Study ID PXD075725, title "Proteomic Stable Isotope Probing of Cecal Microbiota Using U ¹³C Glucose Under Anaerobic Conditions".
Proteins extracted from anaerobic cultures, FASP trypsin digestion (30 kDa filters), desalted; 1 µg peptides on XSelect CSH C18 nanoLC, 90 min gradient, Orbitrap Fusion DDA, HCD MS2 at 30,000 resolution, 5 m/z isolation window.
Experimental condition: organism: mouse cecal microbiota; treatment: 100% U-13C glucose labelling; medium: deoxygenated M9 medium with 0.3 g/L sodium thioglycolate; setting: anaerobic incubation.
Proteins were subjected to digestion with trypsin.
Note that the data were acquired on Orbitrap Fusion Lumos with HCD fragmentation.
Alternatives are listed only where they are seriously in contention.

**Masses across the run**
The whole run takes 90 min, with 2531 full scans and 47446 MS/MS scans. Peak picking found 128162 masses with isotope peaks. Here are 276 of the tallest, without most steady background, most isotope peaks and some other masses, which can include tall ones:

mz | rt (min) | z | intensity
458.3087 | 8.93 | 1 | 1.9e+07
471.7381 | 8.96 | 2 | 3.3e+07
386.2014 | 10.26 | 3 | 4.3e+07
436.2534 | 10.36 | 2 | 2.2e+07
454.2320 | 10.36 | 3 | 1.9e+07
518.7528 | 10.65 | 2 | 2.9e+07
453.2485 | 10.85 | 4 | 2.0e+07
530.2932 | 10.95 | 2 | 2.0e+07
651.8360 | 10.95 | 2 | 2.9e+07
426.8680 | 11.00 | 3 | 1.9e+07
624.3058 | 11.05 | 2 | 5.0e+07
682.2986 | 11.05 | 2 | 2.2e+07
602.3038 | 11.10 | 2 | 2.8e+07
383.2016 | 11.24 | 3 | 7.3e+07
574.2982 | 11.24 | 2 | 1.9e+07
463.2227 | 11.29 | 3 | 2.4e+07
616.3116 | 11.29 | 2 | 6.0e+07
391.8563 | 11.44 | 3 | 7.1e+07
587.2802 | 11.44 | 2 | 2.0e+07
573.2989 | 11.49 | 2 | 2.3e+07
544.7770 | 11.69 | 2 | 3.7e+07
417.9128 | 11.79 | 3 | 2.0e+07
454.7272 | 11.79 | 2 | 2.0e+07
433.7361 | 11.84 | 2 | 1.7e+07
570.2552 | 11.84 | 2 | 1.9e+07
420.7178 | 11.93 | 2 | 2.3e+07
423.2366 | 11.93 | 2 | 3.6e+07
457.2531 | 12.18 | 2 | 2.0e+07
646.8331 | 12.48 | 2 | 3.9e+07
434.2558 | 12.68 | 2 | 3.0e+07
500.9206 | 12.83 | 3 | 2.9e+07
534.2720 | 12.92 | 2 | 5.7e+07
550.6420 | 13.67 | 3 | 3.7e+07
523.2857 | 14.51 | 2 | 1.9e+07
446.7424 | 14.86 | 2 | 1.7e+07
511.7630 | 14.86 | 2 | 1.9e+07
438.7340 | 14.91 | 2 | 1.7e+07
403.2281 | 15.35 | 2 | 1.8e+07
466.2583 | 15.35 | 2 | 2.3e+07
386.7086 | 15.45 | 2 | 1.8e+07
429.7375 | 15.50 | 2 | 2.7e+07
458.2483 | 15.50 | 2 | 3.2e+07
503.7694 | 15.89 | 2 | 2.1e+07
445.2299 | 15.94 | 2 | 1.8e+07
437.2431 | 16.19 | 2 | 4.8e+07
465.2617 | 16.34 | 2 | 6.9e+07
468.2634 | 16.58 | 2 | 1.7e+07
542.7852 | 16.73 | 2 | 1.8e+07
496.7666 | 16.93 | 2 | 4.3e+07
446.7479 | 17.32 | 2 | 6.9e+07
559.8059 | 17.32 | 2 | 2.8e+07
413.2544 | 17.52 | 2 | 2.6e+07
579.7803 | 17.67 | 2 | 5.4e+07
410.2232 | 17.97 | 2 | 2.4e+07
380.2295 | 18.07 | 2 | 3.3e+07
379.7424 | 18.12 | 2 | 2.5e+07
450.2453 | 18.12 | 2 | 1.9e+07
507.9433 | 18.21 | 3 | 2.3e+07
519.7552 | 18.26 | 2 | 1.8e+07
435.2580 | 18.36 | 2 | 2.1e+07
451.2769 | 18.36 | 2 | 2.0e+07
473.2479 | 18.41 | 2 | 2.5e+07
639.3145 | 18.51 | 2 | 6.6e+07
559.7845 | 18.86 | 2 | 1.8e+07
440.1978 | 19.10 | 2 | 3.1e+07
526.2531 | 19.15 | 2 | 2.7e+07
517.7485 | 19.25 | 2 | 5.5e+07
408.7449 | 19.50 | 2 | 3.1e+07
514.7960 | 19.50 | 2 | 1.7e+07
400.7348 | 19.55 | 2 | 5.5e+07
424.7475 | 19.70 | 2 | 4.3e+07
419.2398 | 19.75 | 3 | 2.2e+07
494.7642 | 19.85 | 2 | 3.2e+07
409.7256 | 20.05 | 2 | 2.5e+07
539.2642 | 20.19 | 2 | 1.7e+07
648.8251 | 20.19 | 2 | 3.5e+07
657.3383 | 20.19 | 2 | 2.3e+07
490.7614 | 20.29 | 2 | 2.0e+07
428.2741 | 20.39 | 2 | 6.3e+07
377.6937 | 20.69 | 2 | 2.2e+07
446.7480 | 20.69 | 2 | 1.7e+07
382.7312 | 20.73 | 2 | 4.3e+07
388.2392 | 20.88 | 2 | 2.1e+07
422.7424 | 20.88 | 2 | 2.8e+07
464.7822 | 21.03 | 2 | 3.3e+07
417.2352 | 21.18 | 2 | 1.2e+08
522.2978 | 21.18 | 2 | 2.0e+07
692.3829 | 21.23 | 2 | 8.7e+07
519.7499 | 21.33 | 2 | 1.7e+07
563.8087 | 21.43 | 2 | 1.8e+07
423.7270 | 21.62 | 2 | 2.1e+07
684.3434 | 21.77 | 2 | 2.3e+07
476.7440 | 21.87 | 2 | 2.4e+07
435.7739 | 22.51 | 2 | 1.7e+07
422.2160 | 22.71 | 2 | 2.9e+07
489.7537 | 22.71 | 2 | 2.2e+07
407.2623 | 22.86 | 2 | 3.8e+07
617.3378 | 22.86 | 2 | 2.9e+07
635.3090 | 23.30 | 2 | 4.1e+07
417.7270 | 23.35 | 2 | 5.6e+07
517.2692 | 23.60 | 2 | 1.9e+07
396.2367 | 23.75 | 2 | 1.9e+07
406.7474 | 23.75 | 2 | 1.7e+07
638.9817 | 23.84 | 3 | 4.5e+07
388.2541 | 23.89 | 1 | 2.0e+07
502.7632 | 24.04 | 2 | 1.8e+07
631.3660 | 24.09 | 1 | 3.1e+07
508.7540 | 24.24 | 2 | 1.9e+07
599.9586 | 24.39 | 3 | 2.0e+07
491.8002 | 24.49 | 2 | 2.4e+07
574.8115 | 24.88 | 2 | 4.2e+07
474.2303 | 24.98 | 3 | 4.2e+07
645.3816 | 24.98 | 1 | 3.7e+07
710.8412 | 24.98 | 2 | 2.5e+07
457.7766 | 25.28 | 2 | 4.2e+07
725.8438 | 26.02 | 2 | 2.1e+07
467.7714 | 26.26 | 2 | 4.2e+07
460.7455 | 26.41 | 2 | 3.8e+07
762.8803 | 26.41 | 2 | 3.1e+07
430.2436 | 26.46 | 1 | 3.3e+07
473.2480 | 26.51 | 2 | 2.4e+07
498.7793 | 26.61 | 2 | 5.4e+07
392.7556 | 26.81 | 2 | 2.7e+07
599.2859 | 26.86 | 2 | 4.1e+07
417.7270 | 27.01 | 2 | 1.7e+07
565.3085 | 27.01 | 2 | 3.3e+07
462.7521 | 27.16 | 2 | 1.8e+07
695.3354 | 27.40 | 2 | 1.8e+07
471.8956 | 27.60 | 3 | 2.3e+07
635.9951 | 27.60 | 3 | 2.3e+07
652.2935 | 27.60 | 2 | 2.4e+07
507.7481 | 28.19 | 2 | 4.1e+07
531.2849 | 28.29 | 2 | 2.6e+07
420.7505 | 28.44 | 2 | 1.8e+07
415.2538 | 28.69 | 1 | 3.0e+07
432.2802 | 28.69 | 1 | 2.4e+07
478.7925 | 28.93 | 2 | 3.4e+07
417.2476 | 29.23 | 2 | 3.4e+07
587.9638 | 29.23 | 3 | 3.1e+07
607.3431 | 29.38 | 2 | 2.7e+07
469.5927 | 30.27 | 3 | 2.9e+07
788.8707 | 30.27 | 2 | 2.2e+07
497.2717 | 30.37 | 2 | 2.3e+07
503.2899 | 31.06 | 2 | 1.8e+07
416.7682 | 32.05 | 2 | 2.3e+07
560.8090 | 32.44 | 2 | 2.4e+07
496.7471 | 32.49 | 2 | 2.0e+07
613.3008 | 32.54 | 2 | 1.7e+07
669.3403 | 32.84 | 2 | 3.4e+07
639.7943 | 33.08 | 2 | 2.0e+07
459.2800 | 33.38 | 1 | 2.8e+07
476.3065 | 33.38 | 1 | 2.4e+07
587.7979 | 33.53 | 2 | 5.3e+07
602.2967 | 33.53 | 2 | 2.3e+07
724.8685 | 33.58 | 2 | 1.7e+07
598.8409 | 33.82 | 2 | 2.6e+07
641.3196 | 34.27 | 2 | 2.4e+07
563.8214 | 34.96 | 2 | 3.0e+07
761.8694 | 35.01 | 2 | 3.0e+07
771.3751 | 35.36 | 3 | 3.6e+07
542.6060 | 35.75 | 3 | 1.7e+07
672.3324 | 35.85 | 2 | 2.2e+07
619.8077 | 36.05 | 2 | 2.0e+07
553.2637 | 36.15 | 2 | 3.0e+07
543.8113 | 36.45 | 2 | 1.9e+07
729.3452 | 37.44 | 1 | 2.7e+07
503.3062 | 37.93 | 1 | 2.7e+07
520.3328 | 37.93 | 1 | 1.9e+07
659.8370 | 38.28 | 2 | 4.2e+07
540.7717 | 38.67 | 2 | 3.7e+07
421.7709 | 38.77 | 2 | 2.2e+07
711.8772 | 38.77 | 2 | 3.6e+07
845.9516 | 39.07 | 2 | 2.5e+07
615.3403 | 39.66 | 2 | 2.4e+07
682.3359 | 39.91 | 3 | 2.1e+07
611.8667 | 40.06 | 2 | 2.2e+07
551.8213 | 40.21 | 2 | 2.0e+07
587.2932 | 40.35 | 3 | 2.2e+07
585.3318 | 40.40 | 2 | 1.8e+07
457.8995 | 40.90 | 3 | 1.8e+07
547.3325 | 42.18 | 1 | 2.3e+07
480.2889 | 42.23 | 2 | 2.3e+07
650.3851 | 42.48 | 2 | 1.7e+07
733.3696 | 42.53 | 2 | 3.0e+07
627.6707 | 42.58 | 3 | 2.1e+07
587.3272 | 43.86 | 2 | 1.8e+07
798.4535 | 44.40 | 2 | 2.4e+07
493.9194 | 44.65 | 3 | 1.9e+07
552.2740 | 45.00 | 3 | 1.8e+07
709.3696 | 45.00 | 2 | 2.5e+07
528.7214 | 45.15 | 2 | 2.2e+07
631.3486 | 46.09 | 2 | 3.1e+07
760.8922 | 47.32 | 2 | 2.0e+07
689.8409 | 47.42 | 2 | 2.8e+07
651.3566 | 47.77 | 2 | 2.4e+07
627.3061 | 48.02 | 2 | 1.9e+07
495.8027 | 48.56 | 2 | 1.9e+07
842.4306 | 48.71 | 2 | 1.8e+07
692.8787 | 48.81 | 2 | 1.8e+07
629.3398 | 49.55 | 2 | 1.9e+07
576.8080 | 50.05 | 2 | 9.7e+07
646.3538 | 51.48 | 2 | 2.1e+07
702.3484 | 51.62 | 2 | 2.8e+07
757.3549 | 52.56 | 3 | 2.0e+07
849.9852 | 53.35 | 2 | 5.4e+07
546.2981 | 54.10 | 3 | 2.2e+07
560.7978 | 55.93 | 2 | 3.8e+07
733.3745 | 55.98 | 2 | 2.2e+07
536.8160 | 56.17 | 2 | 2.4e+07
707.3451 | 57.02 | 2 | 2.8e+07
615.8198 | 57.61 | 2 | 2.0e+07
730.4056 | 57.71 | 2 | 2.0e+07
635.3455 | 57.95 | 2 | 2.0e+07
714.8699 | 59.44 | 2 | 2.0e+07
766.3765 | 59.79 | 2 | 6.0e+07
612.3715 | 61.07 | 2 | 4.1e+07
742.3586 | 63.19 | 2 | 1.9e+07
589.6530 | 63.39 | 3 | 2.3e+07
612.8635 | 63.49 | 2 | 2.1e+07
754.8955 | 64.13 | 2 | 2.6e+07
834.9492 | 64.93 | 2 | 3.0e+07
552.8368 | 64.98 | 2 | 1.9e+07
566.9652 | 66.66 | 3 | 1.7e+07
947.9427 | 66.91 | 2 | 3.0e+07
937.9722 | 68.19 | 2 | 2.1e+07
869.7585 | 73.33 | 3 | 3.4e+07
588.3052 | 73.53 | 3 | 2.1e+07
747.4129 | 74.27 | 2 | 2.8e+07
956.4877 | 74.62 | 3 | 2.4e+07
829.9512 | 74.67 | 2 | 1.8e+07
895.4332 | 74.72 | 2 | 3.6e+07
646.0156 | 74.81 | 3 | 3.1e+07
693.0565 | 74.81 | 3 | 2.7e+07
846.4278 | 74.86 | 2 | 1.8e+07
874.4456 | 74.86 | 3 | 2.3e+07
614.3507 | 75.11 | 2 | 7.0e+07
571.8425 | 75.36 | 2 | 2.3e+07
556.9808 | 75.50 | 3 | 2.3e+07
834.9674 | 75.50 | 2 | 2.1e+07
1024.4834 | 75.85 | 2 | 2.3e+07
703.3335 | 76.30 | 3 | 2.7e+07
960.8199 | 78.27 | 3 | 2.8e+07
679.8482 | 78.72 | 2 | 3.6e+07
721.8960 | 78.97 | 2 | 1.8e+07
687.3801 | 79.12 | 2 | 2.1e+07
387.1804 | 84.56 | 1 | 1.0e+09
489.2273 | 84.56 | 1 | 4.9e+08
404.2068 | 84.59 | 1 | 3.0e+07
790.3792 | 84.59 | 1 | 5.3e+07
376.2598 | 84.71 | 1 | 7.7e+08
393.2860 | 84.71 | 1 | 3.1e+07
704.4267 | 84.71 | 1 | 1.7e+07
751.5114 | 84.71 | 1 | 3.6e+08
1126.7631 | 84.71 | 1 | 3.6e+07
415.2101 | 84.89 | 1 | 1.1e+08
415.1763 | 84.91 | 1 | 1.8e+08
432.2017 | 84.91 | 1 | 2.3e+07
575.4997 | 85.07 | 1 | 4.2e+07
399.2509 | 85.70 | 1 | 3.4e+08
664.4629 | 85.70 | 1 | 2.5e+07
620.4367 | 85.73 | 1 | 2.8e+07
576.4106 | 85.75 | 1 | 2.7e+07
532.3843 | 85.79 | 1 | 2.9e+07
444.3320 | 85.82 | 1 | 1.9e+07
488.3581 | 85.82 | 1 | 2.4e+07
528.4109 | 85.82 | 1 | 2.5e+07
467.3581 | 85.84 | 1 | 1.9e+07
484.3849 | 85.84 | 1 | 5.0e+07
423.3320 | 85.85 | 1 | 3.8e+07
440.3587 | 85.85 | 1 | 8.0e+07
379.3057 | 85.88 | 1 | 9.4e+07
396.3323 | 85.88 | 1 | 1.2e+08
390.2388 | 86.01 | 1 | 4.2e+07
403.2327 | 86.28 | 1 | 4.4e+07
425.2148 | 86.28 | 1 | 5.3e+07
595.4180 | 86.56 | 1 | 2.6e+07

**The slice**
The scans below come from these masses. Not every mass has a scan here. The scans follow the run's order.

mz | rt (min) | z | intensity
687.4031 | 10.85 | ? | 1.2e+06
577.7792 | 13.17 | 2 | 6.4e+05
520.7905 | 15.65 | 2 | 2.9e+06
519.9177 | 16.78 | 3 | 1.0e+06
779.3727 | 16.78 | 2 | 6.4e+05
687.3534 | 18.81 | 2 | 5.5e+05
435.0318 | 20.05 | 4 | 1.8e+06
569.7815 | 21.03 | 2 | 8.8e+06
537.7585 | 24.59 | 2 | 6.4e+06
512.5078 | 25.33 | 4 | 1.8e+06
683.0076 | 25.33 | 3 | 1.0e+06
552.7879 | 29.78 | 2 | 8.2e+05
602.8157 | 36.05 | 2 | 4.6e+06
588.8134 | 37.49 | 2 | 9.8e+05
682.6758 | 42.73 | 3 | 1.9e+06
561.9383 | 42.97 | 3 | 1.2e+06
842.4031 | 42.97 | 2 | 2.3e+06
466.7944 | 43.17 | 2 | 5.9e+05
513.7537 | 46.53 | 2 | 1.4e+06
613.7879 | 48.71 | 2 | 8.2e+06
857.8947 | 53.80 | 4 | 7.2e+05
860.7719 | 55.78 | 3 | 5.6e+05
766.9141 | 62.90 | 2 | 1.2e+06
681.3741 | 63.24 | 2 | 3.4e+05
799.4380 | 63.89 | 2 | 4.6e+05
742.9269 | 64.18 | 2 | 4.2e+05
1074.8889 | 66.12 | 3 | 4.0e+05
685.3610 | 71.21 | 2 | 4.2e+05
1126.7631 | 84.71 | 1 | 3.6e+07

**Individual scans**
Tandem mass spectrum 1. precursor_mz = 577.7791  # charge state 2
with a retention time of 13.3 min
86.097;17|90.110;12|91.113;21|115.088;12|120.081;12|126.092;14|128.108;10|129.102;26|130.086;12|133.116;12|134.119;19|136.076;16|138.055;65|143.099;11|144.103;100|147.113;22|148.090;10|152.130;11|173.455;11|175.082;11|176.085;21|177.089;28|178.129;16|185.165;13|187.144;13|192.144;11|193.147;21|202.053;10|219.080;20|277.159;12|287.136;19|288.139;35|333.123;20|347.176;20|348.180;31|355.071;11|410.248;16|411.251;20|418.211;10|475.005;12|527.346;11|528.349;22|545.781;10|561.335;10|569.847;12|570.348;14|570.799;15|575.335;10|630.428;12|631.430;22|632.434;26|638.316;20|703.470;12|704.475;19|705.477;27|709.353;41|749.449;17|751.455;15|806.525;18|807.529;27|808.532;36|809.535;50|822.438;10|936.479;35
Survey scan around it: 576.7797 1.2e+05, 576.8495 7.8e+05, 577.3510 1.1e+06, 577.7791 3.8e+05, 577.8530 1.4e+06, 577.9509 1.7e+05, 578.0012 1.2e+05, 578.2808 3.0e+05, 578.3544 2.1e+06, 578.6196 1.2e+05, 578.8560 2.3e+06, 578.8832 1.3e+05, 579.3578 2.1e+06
Rank 1: AM[Oxidation]NLAAEQYK
Estimated confidence: near certain, 99%
Labelled peaks:
mz,ion
86.097,imm L/I
129.102,y1-H2O
130.086,y1-NH3
136.076,imm Y
147.113,y1
219.080,b2
333.123,b3
545.781,precursor-CH4SO^2+
638.316,y5
709.353,y6
822.438,y7
936.479,y8

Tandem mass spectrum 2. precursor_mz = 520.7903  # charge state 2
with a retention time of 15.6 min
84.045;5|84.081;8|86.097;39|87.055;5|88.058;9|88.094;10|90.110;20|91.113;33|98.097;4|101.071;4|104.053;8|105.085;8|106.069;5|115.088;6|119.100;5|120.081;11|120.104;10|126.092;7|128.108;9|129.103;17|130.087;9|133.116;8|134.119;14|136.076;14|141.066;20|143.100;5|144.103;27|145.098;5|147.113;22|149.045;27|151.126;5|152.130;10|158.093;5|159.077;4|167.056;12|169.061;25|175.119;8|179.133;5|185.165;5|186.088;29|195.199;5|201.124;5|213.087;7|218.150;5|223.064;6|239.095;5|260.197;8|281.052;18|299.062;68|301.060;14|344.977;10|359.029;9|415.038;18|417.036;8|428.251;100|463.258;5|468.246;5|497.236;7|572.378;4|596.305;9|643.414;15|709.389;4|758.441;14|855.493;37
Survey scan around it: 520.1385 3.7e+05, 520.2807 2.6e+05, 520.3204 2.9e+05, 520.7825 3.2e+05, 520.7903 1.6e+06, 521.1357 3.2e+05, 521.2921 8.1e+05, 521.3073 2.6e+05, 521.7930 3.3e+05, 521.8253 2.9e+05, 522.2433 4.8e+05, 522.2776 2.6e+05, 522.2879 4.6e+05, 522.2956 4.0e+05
Rank 1: ANPDANVVIK
Estimated confidence: near certain, 99%
Labelled peaks:
mz,ion
84.081,imm K-NH3
86.097,imm L/I
87.055,imm N
129.103,y1-H2O
130.087,y1-NH3
147.113,y1
158.093,a2
169.061,b2-NH3
186.088,b2
260.197,y2
428.251,y8^2+
497.236,internal-PDANV
572.378,y5
596.305,internal-PDANVV
643.414,y6
758.441,y7
855.493,y8

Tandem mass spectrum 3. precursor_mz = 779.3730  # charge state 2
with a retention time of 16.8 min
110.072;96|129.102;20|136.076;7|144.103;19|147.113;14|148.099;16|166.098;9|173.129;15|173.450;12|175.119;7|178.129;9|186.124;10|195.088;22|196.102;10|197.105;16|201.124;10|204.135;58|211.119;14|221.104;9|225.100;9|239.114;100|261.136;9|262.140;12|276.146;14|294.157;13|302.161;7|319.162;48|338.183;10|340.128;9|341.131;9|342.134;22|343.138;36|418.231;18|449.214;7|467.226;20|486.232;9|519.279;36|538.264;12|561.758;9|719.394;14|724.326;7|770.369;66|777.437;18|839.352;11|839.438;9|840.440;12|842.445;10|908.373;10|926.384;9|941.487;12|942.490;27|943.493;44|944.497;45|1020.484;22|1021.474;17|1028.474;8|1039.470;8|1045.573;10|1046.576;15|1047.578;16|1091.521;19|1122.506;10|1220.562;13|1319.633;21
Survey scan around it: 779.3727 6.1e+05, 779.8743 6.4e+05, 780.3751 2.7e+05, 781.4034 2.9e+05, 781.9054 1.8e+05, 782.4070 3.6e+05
Rank 1: HTVEAGEDSITVDGK
Estimated confidence: near certain, 99%
Labelled peaks:
mz,ion
110.072,imm H
129.102,y1-H2O
147.113,y1
173.129,internal-TV-CO
186.124,y2-H2O
201.124,internal-TV
204.135,y2
211.119,a2
221.104,b2-H2O
239.114,b2
319.162,y3
338.183,b3
418.231,y4
449.214,b4-H2O
467.226,b4
519.279,y5
538.264,b5
561.758,b11-H2O^2+
719.394,y7
724.326,b7
770.369,precursor-H2O^2+
839.352,b8
908.373,b9-H2O
926.384,b9
1020.484,y10
1039.470,b10
1091.521,y11
1122.506,b11-H2O
1220.562,y12
1319.633,y13

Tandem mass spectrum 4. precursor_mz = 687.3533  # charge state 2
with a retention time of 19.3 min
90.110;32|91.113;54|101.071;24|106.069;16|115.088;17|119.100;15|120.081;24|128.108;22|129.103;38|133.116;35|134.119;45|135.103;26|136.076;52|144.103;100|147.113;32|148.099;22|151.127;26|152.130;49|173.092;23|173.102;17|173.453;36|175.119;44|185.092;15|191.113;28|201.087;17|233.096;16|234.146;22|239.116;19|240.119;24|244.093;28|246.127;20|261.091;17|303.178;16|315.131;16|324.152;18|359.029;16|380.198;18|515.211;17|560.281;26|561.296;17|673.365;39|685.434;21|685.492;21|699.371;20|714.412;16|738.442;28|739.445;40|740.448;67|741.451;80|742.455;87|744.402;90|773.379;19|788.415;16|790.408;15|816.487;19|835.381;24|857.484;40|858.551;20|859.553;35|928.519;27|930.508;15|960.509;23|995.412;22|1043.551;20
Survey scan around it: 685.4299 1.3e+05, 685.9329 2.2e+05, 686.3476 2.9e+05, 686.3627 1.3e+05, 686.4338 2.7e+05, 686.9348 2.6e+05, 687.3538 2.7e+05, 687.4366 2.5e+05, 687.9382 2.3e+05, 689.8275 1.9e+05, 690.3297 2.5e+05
Rank 1: AEQDAIALQEQR at M+2
Estimated confidence: near certain, 99%
Labelled peaks:
mz,ion
101.071,imm Q
173.092,a2
175.119,y1
201.087,b2
303.178,y2
515.211,b5
560.281,y4
673.365,y5
744.402,y6
857.484,y7
928.519,y8
1043.551,y9

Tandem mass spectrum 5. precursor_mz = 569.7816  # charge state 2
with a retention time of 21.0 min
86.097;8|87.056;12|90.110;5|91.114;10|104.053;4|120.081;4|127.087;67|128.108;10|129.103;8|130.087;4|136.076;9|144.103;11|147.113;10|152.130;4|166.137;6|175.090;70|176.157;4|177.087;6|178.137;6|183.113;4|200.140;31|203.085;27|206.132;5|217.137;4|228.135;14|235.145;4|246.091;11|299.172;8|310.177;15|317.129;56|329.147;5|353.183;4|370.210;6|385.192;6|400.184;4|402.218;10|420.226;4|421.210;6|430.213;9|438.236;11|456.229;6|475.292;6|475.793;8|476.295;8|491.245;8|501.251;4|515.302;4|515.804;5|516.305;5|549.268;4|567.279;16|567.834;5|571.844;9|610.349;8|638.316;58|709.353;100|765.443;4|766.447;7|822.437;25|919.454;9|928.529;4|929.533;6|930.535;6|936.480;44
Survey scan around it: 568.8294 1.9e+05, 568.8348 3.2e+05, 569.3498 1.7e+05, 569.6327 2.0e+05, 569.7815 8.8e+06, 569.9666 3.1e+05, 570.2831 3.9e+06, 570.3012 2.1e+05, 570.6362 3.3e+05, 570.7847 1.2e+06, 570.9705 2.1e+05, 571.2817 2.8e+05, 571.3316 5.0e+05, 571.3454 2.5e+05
Compared with scan 1, the neutral mass is about 15.99 Da lighter. The peaks in common include that scan's y1, y5, y6, y7 and y8. Shifted by that mass: scan 1's b2 to 203.085, b3 to 317.129.
Rank 1: AMNLAAEQYK
Estimated confidence: near certain, 99%
Labelled peaks:
mz,ion
86.097,imm L/I
87.056,imm N
104.053,imm M
129.103,y1-H2O
130.087,y1-NH3
136.076,imm Y
147.113,y1
175.090,a2
200.140,internal-NL-CO
203.085,b2
228.135,internal-NL
246.091,internal-MN
299.172,internal-NLA
310.177,y2
317.129,b3
329.147,internal-AEQ
370.210,internal-NLAA
400.184,internal-AAEQ
402.218,a4
420.226,y3-H2O
421.210,y3-NH3
430.213,b4
438.236,y3
501.251,b5
549.268,y4-H2O
567.279,y4
638.316,y5
709.353,y6
822.437,y7
919.454,y8-NH3
936.480,y8

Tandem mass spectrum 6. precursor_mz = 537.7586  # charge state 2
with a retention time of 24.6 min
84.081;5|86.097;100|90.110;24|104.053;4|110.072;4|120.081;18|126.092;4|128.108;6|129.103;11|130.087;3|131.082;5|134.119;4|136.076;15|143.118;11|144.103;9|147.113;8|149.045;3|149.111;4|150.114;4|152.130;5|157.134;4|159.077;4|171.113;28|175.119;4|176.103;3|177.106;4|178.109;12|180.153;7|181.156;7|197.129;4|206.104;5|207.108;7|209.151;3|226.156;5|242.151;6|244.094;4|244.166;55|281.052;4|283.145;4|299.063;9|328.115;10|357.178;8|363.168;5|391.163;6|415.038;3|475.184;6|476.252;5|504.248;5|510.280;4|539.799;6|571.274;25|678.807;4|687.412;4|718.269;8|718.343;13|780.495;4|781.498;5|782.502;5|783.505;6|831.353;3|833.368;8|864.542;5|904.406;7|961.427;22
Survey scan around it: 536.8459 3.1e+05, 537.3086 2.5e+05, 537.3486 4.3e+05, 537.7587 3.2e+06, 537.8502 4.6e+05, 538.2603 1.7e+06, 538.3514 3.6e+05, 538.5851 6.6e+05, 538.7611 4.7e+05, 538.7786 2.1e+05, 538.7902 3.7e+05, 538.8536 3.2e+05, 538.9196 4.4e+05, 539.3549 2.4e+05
Rank 1: IGADFPDDPK
Estimated confidence: near certain, 99%
Labelled peaks:
mz,ion
84.081,imm K-NH3
86.097,imm L/I
120.081,imm F
129.103,y1-H2O
130.087,y1-NH3
143.118,a2
147.113,y1
171.113,b2
226.156,y2-H2O
242.151,b3
244.094,internal-GAD
244.166,y2
328.115,internal-PDD
357.178,b4
391.163,internal-GADF
475.184,internal-DFPD
476.252,a5
504.248,b5
571.274,y5
718.343,y6
831.353,b8
833.368,y7
904.406,y8
961.427,y9

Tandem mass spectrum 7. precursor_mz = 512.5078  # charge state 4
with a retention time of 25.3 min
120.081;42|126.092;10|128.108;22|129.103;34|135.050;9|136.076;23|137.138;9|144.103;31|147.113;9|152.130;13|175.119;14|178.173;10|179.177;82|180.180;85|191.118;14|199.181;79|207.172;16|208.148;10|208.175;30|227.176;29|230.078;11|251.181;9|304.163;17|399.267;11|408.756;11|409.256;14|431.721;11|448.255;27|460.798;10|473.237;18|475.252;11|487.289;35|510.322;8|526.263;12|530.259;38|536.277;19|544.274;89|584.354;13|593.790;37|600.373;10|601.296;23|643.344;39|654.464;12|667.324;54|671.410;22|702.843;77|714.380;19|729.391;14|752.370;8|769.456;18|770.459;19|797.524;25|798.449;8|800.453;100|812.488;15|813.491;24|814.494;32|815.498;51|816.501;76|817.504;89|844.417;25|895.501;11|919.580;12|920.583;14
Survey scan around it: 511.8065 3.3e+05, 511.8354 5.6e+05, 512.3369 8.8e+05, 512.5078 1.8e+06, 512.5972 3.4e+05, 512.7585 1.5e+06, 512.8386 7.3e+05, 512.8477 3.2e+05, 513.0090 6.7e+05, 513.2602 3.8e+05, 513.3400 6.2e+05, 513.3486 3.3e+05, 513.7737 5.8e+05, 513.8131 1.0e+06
Rank 1: LGTGEAVAFENIDKAPEER at M+1
Estimated confidence: very likely, 90%
Labelled peaks:
mz,ion
120.081,imm F
175.119,y1
304.163,y2
530.259,y4
536.277,y9^2+
601.296,y5
729.391,y6
844.417,y7

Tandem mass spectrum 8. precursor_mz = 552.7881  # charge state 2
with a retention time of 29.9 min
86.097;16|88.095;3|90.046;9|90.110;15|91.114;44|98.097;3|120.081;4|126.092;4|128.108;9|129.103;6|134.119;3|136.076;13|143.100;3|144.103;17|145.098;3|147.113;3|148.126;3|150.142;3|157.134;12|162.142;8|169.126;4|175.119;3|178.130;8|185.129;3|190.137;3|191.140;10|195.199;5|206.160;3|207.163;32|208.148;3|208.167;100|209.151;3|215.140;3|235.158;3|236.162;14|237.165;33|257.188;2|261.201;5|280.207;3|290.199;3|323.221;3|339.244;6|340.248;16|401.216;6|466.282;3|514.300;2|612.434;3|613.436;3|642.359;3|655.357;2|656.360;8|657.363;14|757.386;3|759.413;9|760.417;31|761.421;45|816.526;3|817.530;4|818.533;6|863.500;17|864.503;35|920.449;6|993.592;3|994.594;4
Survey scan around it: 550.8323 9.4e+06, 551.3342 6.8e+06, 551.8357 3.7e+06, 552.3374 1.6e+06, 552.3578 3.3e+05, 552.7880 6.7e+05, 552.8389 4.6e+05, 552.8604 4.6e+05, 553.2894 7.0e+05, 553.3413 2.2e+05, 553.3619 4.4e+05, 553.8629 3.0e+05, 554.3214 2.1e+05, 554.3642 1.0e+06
Rank 1: AIYDQIPER
Estimated confidence: very likely, 90%
Labelled peaks:
mz,ion
86.097,imm L/I
136.076,imm Y
157.134,a2
175.119,y1
185.129,b2
401.216,y3
514.300,y4
642.359,y5
757.386,y6
920.449,y7

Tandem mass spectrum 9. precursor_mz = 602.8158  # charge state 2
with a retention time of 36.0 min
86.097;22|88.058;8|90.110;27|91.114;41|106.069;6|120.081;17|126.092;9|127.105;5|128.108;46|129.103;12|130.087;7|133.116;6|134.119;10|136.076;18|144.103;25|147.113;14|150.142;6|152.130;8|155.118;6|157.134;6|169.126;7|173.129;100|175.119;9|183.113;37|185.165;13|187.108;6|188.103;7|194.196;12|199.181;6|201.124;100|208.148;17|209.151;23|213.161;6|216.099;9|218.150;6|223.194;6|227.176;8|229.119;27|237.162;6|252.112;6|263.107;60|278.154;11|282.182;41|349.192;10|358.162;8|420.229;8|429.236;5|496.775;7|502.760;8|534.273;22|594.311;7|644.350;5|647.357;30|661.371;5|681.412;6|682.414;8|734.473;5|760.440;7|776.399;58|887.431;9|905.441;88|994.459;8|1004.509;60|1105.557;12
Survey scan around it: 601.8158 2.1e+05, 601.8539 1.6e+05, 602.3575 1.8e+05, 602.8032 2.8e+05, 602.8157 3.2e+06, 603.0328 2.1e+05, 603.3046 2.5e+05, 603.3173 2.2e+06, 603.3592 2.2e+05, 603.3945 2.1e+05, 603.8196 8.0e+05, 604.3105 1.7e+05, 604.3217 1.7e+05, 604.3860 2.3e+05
Rank 1: none found

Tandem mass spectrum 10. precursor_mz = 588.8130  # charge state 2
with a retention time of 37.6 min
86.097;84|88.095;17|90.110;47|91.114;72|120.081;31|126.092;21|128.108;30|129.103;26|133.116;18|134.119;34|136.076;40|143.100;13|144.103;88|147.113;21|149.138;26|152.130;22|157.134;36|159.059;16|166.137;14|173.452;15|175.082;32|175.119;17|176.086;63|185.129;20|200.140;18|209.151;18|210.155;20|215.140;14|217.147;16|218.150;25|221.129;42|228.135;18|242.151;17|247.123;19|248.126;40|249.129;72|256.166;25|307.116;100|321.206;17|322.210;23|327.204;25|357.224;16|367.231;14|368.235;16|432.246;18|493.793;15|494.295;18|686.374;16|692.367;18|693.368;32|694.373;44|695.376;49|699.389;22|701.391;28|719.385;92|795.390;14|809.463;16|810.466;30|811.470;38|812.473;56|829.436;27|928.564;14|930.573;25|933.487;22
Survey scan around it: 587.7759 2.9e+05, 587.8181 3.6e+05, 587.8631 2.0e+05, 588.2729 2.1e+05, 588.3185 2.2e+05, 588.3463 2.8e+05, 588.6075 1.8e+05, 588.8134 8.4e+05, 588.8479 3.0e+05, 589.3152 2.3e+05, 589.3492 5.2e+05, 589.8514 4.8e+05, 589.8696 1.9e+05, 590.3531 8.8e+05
Rank 1: AIAAMPVGGSFR
Estimated confidence: very likely, 90%
Labelled peaks:
mz,ion
86.097,imm L/I
120.081,imm F
157.134,a2
175.119,y1
185.129,b2
256.166,b3
327.204,b4
719.385,y7

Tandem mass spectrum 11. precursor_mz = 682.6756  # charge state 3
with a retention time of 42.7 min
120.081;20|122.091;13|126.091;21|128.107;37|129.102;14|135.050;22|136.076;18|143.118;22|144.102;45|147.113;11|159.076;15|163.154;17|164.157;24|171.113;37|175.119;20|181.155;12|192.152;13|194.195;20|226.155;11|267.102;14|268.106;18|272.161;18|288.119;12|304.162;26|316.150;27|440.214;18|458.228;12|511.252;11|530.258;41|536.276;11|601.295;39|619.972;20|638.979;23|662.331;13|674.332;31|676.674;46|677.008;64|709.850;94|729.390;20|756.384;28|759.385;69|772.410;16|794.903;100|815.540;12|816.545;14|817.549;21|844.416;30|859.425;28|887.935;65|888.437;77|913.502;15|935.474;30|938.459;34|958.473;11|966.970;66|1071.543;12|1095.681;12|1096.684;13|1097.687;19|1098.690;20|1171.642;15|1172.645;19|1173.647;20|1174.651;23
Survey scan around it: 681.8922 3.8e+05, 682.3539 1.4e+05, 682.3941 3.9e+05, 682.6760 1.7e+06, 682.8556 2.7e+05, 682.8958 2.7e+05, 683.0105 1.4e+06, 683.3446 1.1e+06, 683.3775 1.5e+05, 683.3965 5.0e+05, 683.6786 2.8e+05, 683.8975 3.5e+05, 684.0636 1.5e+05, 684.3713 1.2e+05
Rank 1: LGTGEAVAFENIDKAPEER
Estimated confidence: near certain, 99%
Labelled peaks:
mz,ion
120.081,imm F
143.118,a2
159.076,internal-GT
171.113,b2
175.119,y1
272.161,b3
288.119,internal-TGE
304.162,y2
440.214,b5-H2O
458.228,b5
511.252,b6-H2O
530.258,y4
536.276,y9^2+
601.295,y5
674.332,y11^2+
676.674,precursor-H2O^3+
677.008,precursor-NH3^3+
709.850,y12^2+
729.390,y6
759.385,y13^2+
794.903,y14^2+
844.416,y7
859.425,y15^2+
887.935,y16^2+
888.437,y16^2+ iso1
938.459,y17^2+
966.970,y18^2+
1071.543,y9

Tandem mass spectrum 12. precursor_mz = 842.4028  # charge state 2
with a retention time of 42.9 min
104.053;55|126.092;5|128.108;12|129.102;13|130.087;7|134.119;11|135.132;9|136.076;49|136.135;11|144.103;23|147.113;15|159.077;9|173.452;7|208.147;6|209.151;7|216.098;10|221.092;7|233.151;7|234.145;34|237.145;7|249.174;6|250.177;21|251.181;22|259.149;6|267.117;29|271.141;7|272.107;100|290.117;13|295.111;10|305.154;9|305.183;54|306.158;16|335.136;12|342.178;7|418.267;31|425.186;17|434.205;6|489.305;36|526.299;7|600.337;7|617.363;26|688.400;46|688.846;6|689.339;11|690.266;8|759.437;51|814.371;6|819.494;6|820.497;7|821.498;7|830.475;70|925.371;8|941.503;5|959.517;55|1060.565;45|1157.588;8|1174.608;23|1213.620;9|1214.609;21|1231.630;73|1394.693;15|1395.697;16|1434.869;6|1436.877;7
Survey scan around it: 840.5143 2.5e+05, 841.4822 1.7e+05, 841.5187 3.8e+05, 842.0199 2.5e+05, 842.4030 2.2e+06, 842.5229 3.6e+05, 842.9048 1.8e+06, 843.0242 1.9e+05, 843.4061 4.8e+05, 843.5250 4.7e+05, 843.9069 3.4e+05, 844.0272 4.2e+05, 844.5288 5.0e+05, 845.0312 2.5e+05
Rank 1: ASMYGNTEAAAQALASK
Estimated confidence: near certain, 99%
Labelled peaks:
mz,ion
104.053,imm M
129.102,y1-H2O
130.087,y1-NH3
136.076,imm Y
147.113,y1
159.077,b2
216.098,internal-NT
221.092,internal-YG
234.145,y2
267.117,internal-MY-CO
271.141,internal-AAQ
272.107,b3-H2O
290.117,b3
295.111,internal-MY
305.183,y3
335.136,internal-YGN
342.178,internal-AAAQ
418.267,y4
489.305,y5
600.337,y6-NH3
617.363,y6
688.400,y7
688.846,y14-H2O^2+
689.339,y14-NH3^2+
759.437,y8
830.475,y9
925.371,b9
941.503,y10-H2O
959.517,y10
1060.565,y11
1157.588,y12-NH3
1174.608,y12
1213.620,y13-H2O
1214.609,y13-NH3
1231.630,y13
1394.693,y14
1395.697,y14 iso1

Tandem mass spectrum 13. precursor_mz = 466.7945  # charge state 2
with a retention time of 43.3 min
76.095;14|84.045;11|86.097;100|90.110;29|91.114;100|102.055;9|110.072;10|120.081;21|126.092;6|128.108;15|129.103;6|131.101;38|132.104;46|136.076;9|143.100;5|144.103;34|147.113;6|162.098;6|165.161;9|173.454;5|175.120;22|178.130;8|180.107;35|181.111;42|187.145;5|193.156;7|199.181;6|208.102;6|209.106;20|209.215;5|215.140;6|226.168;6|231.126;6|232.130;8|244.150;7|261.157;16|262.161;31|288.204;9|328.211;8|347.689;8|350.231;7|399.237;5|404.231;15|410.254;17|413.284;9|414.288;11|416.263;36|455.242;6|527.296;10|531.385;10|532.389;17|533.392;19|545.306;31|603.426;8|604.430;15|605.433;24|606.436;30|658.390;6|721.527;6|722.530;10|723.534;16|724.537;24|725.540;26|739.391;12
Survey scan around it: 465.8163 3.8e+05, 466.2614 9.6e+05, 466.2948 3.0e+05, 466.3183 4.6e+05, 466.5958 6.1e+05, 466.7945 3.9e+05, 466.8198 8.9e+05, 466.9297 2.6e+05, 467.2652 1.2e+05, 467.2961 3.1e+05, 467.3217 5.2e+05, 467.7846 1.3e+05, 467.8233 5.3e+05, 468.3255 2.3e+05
Rank 1: unassigned

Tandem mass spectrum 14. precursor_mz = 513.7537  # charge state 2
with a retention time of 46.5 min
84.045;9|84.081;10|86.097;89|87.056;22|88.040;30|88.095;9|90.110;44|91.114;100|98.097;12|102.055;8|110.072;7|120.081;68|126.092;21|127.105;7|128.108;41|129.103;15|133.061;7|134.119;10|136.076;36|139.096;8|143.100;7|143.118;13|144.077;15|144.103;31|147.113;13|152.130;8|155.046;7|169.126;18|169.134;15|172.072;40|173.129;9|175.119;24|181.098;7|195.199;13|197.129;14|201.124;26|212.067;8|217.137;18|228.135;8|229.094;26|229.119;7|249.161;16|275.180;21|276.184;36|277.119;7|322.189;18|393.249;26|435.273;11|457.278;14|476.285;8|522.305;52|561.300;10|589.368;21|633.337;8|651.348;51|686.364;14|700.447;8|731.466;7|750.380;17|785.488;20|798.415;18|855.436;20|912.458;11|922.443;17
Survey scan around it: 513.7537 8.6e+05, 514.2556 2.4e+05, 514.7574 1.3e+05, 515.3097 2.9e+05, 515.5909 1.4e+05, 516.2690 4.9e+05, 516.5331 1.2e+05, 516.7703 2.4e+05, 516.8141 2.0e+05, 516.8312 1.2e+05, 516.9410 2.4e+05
Rank 1: NGGFESIFR
Estimated confidence: near certain, 99%
Labelled peaks:
mz,ion
84.045,imm E-H2O
86.097,imm L/I
87.056,a1
102.055,imm E
120.081,imm F
144.077,a2
155.046,b2-NH3
172.072,b2
175.119,y1
212.067,b3-NH3
229.094,b3
322.189,y2
435.273,y3
522.305,y4
633.337,y5-H2O
651.348,y5
798.415,y6
855.436,y7
912.458,y8

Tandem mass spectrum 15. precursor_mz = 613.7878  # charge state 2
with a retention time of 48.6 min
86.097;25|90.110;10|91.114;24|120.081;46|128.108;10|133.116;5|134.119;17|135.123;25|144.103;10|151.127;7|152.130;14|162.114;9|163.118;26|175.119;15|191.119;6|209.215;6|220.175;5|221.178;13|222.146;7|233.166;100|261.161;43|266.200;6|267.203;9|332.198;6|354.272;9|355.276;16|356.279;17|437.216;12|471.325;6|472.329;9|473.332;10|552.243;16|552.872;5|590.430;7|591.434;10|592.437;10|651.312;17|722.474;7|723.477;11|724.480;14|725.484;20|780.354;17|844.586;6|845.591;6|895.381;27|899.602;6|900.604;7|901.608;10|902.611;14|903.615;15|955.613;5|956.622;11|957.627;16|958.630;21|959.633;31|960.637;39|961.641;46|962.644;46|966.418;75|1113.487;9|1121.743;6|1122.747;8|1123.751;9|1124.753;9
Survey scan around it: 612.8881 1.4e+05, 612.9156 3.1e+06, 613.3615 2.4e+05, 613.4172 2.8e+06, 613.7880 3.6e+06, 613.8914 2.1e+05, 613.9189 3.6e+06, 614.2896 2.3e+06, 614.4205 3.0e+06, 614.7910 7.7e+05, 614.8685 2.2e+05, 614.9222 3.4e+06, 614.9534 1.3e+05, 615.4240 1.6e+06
Rank 1: LFADEVDFDR
Estimated confidence: near certain, 99%
Labelled peaks:
mz,ion
86.097,imm L/I
120.081,imm F
175.119,y1
233.166,a2
261.161,b2
332.198,b3
437.216,y3
552.243,y4
651.312,y5
780.354,y6
895.381,y7
966.418,y8
1113.487,y9

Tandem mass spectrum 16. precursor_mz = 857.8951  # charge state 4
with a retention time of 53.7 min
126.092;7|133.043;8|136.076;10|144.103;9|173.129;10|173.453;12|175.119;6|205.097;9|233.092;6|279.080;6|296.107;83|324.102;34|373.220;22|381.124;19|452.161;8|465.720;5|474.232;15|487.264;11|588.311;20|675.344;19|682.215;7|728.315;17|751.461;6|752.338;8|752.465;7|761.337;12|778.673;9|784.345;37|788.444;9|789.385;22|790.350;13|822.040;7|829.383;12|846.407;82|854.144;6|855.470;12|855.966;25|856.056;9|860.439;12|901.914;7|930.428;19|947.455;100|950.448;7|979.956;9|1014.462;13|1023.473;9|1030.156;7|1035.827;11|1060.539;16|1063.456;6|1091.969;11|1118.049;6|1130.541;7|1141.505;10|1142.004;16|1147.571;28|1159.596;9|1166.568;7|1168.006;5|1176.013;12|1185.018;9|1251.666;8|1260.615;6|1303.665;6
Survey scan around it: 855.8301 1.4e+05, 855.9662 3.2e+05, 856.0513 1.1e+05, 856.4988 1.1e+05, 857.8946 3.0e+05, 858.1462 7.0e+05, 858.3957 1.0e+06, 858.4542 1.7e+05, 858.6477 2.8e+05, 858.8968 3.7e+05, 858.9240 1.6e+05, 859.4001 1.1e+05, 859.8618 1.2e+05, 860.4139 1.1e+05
Rank 1: C[Carbamidomethyl]YGADDVQEGVAIMHHENVGVSITGNSTNPTR
Estimated confidence: near certain, 99%
Labelled peaks:
mz,ion
133.043,a1
136.076,imm Y
175.119,y1
296.107,a2
324.102,b2
373.220,y3
381.124,b3
452.161,b4
465.720,y9-NH3^2+
474.232,y9^2+
487.264,y4
588.311,y5
675.344,y6
682.215,b6
728.315,b20^3+
761.337,b21^3+
789.385,y7
790.350,b22^3+
829.383,y8-NH3
846.407,y8
930.428,y9-NH3
947.455,y9
1035.827,y30^3+
1060.539,y10
1063.456,b19^2+
1091.969,b20^2+
1118.049,y21^2+
1130.541,y11-NH3
1141.505,b21^2+
1142.004,b21^2+ iso1
1147.571,y11
1176.013,b22-H2O^2+
1185.018,b22^2+
1260.615,y24^2+
1303.665,y13

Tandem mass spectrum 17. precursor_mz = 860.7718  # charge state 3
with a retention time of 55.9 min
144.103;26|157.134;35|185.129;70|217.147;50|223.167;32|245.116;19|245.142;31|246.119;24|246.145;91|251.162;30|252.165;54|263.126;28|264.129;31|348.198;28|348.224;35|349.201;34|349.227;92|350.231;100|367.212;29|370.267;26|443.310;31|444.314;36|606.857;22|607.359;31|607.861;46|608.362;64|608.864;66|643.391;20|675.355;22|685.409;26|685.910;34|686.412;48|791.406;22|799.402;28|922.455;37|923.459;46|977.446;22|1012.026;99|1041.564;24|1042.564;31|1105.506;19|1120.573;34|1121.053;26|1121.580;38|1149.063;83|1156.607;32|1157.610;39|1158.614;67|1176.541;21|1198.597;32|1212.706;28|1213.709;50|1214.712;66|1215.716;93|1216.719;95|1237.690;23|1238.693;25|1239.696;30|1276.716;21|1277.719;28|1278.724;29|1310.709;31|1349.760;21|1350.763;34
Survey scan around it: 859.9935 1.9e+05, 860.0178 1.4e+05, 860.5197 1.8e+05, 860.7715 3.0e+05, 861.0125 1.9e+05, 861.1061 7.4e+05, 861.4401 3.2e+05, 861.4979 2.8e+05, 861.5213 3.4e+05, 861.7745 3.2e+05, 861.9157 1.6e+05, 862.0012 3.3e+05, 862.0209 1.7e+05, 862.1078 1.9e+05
Rank 1: IAVGGC[Carbamidomethyl]PNNC[Carbamidomethyl]VKPDLNDLGIIGQR
Estimated confidence: toss-up, 60%
Labelled peaks:
mz,ion
157.134,a2
185.129,b2
643.391,y6
799.402,y22^3+
1012.026,y18^2+
1149.063,y21^2+
1198.597,y22^2+
1310.709,y12

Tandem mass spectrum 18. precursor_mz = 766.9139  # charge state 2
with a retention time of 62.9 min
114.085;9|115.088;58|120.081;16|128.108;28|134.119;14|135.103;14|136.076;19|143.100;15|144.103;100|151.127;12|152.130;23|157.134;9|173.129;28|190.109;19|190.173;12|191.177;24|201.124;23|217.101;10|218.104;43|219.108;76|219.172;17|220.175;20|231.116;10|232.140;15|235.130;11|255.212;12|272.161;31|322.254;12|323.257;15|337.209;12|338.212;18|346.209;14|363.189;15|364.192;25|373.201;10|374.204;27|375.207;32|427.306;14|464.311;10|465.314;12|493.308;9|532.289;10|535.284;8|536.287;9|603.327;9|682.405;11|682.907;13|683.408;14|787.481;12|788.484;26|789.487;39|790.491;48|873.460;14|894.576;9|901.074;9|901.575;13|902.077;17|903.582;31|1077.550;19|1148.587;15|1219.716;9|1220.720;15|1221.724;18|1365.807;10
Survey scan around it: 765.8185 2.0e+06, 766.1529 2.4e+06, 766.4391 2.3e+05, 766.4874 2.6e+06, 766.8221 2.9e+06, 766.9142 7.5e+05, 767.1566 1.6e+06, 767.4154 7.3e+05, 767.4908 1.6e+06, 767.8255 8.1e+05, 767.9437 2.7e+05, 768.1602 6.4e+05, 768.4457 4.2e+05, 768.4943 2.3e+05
Rank 1: TVALAGFGNVAWGAAK
Estimated confidence: very likely, 90%
Labelled peaks:
mz,ion
120.081,imm F
173.129,a2
201.124,b2
272.161,b3
346.209,y4
532.289,y5
603.327,y6
873.460,y9
1077.550,y11
1148.587,y12

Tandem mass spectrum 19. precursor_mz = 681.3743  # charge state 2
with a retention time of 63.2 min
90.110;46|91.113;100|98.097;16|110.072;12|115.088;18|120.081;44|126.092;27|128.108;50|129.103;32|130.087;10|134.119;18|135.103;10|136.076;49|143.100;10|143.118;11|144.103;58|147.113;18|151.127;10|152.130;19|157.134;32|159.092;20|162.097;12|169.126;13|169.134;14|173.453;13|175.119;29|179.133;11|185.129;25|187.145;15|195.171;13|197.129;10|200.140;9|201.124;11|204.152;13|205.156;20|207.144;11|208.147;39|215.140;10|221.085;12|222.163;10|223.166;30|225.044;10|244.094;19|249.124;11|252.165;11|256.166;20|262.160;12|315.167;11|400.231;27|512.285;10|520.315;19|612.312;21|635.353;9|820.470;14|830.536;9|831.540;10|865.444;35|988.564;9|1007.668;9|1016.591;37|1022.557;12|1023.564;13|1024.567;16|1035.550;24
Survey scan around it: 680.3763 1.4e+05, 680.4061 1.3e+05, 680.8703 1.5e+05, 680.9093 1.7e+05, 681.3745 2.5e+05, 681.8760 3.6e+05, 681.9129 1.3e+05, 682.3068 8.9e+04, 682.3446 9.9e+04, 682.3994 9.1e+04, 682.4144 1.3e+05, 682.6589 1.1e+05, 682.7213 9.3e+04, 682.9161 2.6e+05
Rank 1: ALAAGITEVVFDR
Estimated confidence: near certain, 99%
Labelled peaks:
mz,ion
120.081,imm F
157.134,a2
175.119,y1
185.129,b2
256.166,b3
635.353,y5
865.444,y7
1035.550,y9

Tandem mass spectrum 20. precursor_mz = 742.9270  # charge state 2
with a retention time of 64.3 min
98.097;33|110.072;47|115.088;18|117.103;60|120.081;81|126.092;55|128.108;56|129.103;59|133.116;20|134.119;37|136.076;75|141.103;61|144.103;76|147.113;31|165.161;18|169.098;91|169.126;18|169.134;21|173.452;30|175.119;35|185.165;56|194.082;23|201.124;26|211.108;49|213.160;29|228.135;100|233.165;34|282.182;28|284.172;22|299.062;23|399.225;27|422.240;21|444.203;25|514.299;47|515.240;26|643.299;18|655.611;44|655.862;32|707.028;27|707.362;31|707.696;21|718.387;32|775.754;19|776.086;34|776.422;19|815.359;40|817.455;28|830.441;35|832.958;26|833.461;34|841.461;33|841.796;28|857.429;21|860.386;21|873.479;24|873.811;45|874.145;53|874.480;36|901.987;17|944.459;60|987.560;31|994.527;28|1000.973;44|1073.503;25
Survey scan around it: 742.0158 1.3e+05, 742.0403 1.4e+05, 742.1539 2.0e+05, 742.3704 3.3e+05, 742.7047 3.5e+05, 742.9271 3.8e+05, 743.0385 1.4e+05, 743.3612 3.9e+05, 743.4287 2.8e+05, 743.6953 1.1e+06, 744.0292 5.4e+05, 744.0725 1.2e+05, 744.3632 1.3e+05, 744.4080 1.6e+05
Rank 1: VIADVGLVGFPNVGK
Estimated confidence: near certain, 98%
Labelled peaks:
mz,ion
120.081,imm F
129.103,y1-H2O
147.113,y1
185.165,a2
213.160,b2
399.225,b4
514.299,y5
718.387,y7
817.455,y8
987.560,y10

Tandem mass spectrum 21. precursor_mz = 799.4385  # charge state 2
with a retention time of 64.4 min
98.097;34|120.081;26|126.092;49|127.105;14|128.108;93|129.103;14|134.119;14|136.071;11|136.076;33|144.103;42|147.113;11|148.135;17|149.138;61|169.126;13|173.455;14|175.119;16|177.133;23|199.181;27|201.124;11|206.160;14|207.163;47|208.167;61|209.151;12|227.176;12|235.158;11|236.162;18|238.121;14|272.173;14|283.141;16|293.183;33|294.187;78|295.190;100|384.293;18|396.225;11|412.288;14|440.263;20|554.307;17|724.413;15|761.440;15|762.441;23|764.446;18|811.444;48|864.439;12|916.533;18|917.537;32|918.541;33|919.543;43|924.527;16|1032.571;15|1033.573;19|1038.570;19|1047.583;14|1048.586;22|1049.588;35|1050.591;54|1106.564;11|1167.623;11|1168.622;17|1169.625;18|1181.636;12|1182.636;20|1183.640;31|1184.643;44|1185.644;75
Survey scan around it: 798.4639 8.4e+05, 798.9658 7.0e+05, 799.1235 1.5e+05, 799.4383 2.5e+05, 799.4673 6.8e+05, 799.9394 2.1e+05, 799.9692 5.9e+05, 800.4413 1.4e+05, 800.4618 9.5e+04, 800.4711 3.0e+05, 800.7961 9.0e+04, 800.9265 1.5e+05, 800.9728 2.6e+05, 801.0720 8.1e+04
Rank 1: LLGEFNLSGINPAPR
Estimated confidence: near certain, 99%
Labelled peaks:
mz,ion
120.081,imm F
175.119,y1
199.181,a2
227.176,b2
272.173,y2
440.263,y4
554.307,y5
724.413,y7
811.444,y8
924.527,y9
1038.570,y10
1167.623,y11-H2O
1168.622,y11-NH3
1169.625,y11-NH3 iso1
1185.644,y11

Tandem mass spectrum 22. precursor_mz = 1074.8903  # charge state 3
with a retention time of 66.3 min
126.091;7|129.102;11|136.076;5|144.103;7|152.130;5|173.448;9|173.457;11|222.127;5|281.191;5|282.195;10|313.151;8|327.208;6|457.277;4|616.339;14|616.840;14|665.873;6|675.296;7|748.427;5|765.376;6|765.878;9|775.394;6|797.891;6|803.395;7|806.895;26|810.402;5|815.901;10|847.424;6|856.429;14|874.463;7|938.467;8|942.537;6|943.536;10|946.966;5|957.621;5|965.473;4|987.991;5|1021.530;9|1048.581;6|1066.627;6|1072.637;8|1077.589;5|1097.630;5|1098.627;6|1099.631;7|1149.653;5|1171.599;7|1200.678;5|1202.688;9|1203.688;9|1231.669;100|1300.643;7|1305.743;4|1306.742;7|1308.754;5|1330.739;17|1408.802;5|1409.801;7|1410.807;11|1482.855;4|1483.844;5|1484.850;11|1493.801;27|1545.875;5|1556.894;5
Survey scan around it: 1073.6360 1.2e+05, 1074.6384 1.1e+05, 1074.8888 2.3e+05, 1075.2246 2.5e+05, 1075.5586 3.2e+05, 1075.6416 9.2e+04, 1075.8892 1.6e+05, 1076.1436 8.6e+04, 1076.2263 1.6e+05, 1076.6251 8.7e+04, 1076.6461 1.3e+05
Rank 1: GDTATGATKPATVETGATVYVPLFVNQGDTIK
Estimated confidence: very likely, 90%
Labelled peaks:
mz,ion
129.102,y1-H2O
136.076,imm Y
616.339,y11^2+
616.840,y11^2+ iso1
665.873,y12^2+
675.296,b8
765.376,b17^2+
765.878,b17^2+ iso1
775.394,y7
803.395,b9
806.895,b18-H2O^2+
815.901,b18^2+
856.429,b19-H2O^2+
874.463,y8
946.966,b20^2+
987.991,b21-NH3^2+
1021.530,y9
1171.599,b13
1231.669,y11
1300.643,b14
1330.739,y12
1493.801,y13

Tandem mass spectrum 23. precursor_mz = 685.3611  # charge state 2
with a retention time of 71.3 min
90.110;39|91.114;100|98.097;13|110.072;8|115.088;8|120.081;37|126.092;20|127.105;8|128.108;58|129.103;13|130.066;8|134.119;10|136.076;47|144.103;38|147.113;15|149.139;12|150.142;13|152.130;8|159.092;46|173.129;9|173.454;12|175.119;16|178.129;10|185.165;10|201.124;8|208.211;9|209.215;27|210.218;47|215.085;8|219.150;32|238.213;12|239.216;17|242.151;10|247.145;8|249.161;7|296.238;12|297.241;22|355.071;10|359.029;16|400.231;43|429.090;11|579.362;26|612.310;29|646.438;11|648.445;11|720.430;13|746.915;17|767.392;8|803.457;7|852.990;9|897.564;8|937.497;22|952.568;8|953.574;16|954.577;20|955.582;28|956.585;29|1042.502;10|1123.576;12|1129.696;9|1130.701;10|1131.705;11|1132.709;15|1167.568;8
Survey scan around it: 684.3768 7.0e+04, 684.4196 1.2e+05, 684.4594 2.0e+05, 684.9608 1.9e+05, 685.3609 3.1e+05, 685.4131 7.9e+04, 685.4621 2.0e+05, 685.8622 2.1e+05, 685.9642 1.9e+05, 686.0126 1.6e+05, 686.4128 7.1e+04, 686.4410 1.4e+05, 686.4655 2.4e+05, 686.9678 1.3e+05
Rank 1: VFWGLDASLAYK
Estimated confidence: very likely, 90%
Labelled peaks:
mz,ion
120.081,imm F
129.103,y1-H2O
136.076,imm Y
147.113,y1
159.092,imm W
219.150,a2
247.145,b2
767.392,y7
937.497,y9
1123.576,y10

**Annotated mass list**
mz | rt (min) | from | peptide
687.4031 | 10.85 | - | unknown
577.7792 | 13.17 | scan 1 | AM[Oxidation]NLAAEQYK
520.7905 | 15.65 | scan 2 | ANPDANVVIK
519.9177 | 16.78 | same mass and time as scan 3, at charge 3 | HTVEAGEDSITVDGK
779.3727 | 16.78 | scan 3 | HTVEAGEDSITVDGK
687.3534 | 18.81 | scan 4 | AEQDAIALQEQR at M+2
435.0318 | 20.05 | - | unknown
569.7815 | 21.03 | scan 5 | AMNLAAEQYK
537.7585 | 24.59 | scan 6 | IGADFPDDPK
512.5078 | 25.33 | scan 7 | LGTGEAVAFENIDKAPEER at M+1
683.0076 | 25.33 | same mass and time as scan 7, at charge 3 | LGTGEAVAFENIDKAPEER at M+1
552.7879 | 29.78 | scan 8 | AIYDQIPER
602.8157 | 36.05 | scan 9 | unknown
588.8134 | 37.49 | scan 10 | AIAAMPVGGSFR
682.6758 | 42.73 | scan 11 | LGTGEAVAFENIDKAPEER
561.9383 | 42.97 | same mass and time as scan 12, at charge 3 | ASMYGNTEAAAQALASK
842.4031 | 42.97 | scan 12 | ASMYGNTEAAAQALASK
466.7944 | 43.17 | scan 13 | unknown
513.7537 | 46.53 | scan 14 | NGGFESIFR
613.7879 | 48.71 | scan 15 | LFADEVDFDR
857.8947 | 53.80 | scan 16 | C[Carbamidomethyl]YGADDVQEGVAIMHHENVGVSITGNSTNPTR
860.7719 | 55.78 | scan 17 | IAVGGC[Carbamidomethyl]PNNC[Carbamidomethyl]VKPDLNDLGIIGQR (uncertain)
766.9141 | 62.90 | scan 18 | TVALAGFGNVAWGAAK
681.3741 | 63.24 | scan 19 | ALAAGITEVVFDR
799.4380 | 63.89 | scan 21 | LLGEFNLSGINPAPR
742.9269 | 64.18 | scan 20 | VIADVGLVGFPNVGK
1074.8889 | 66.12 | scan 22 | GDTATGATKPATVETGATVYVPLFVNQGDTIK
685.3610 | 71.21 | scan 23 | VFWGLDASLAYK
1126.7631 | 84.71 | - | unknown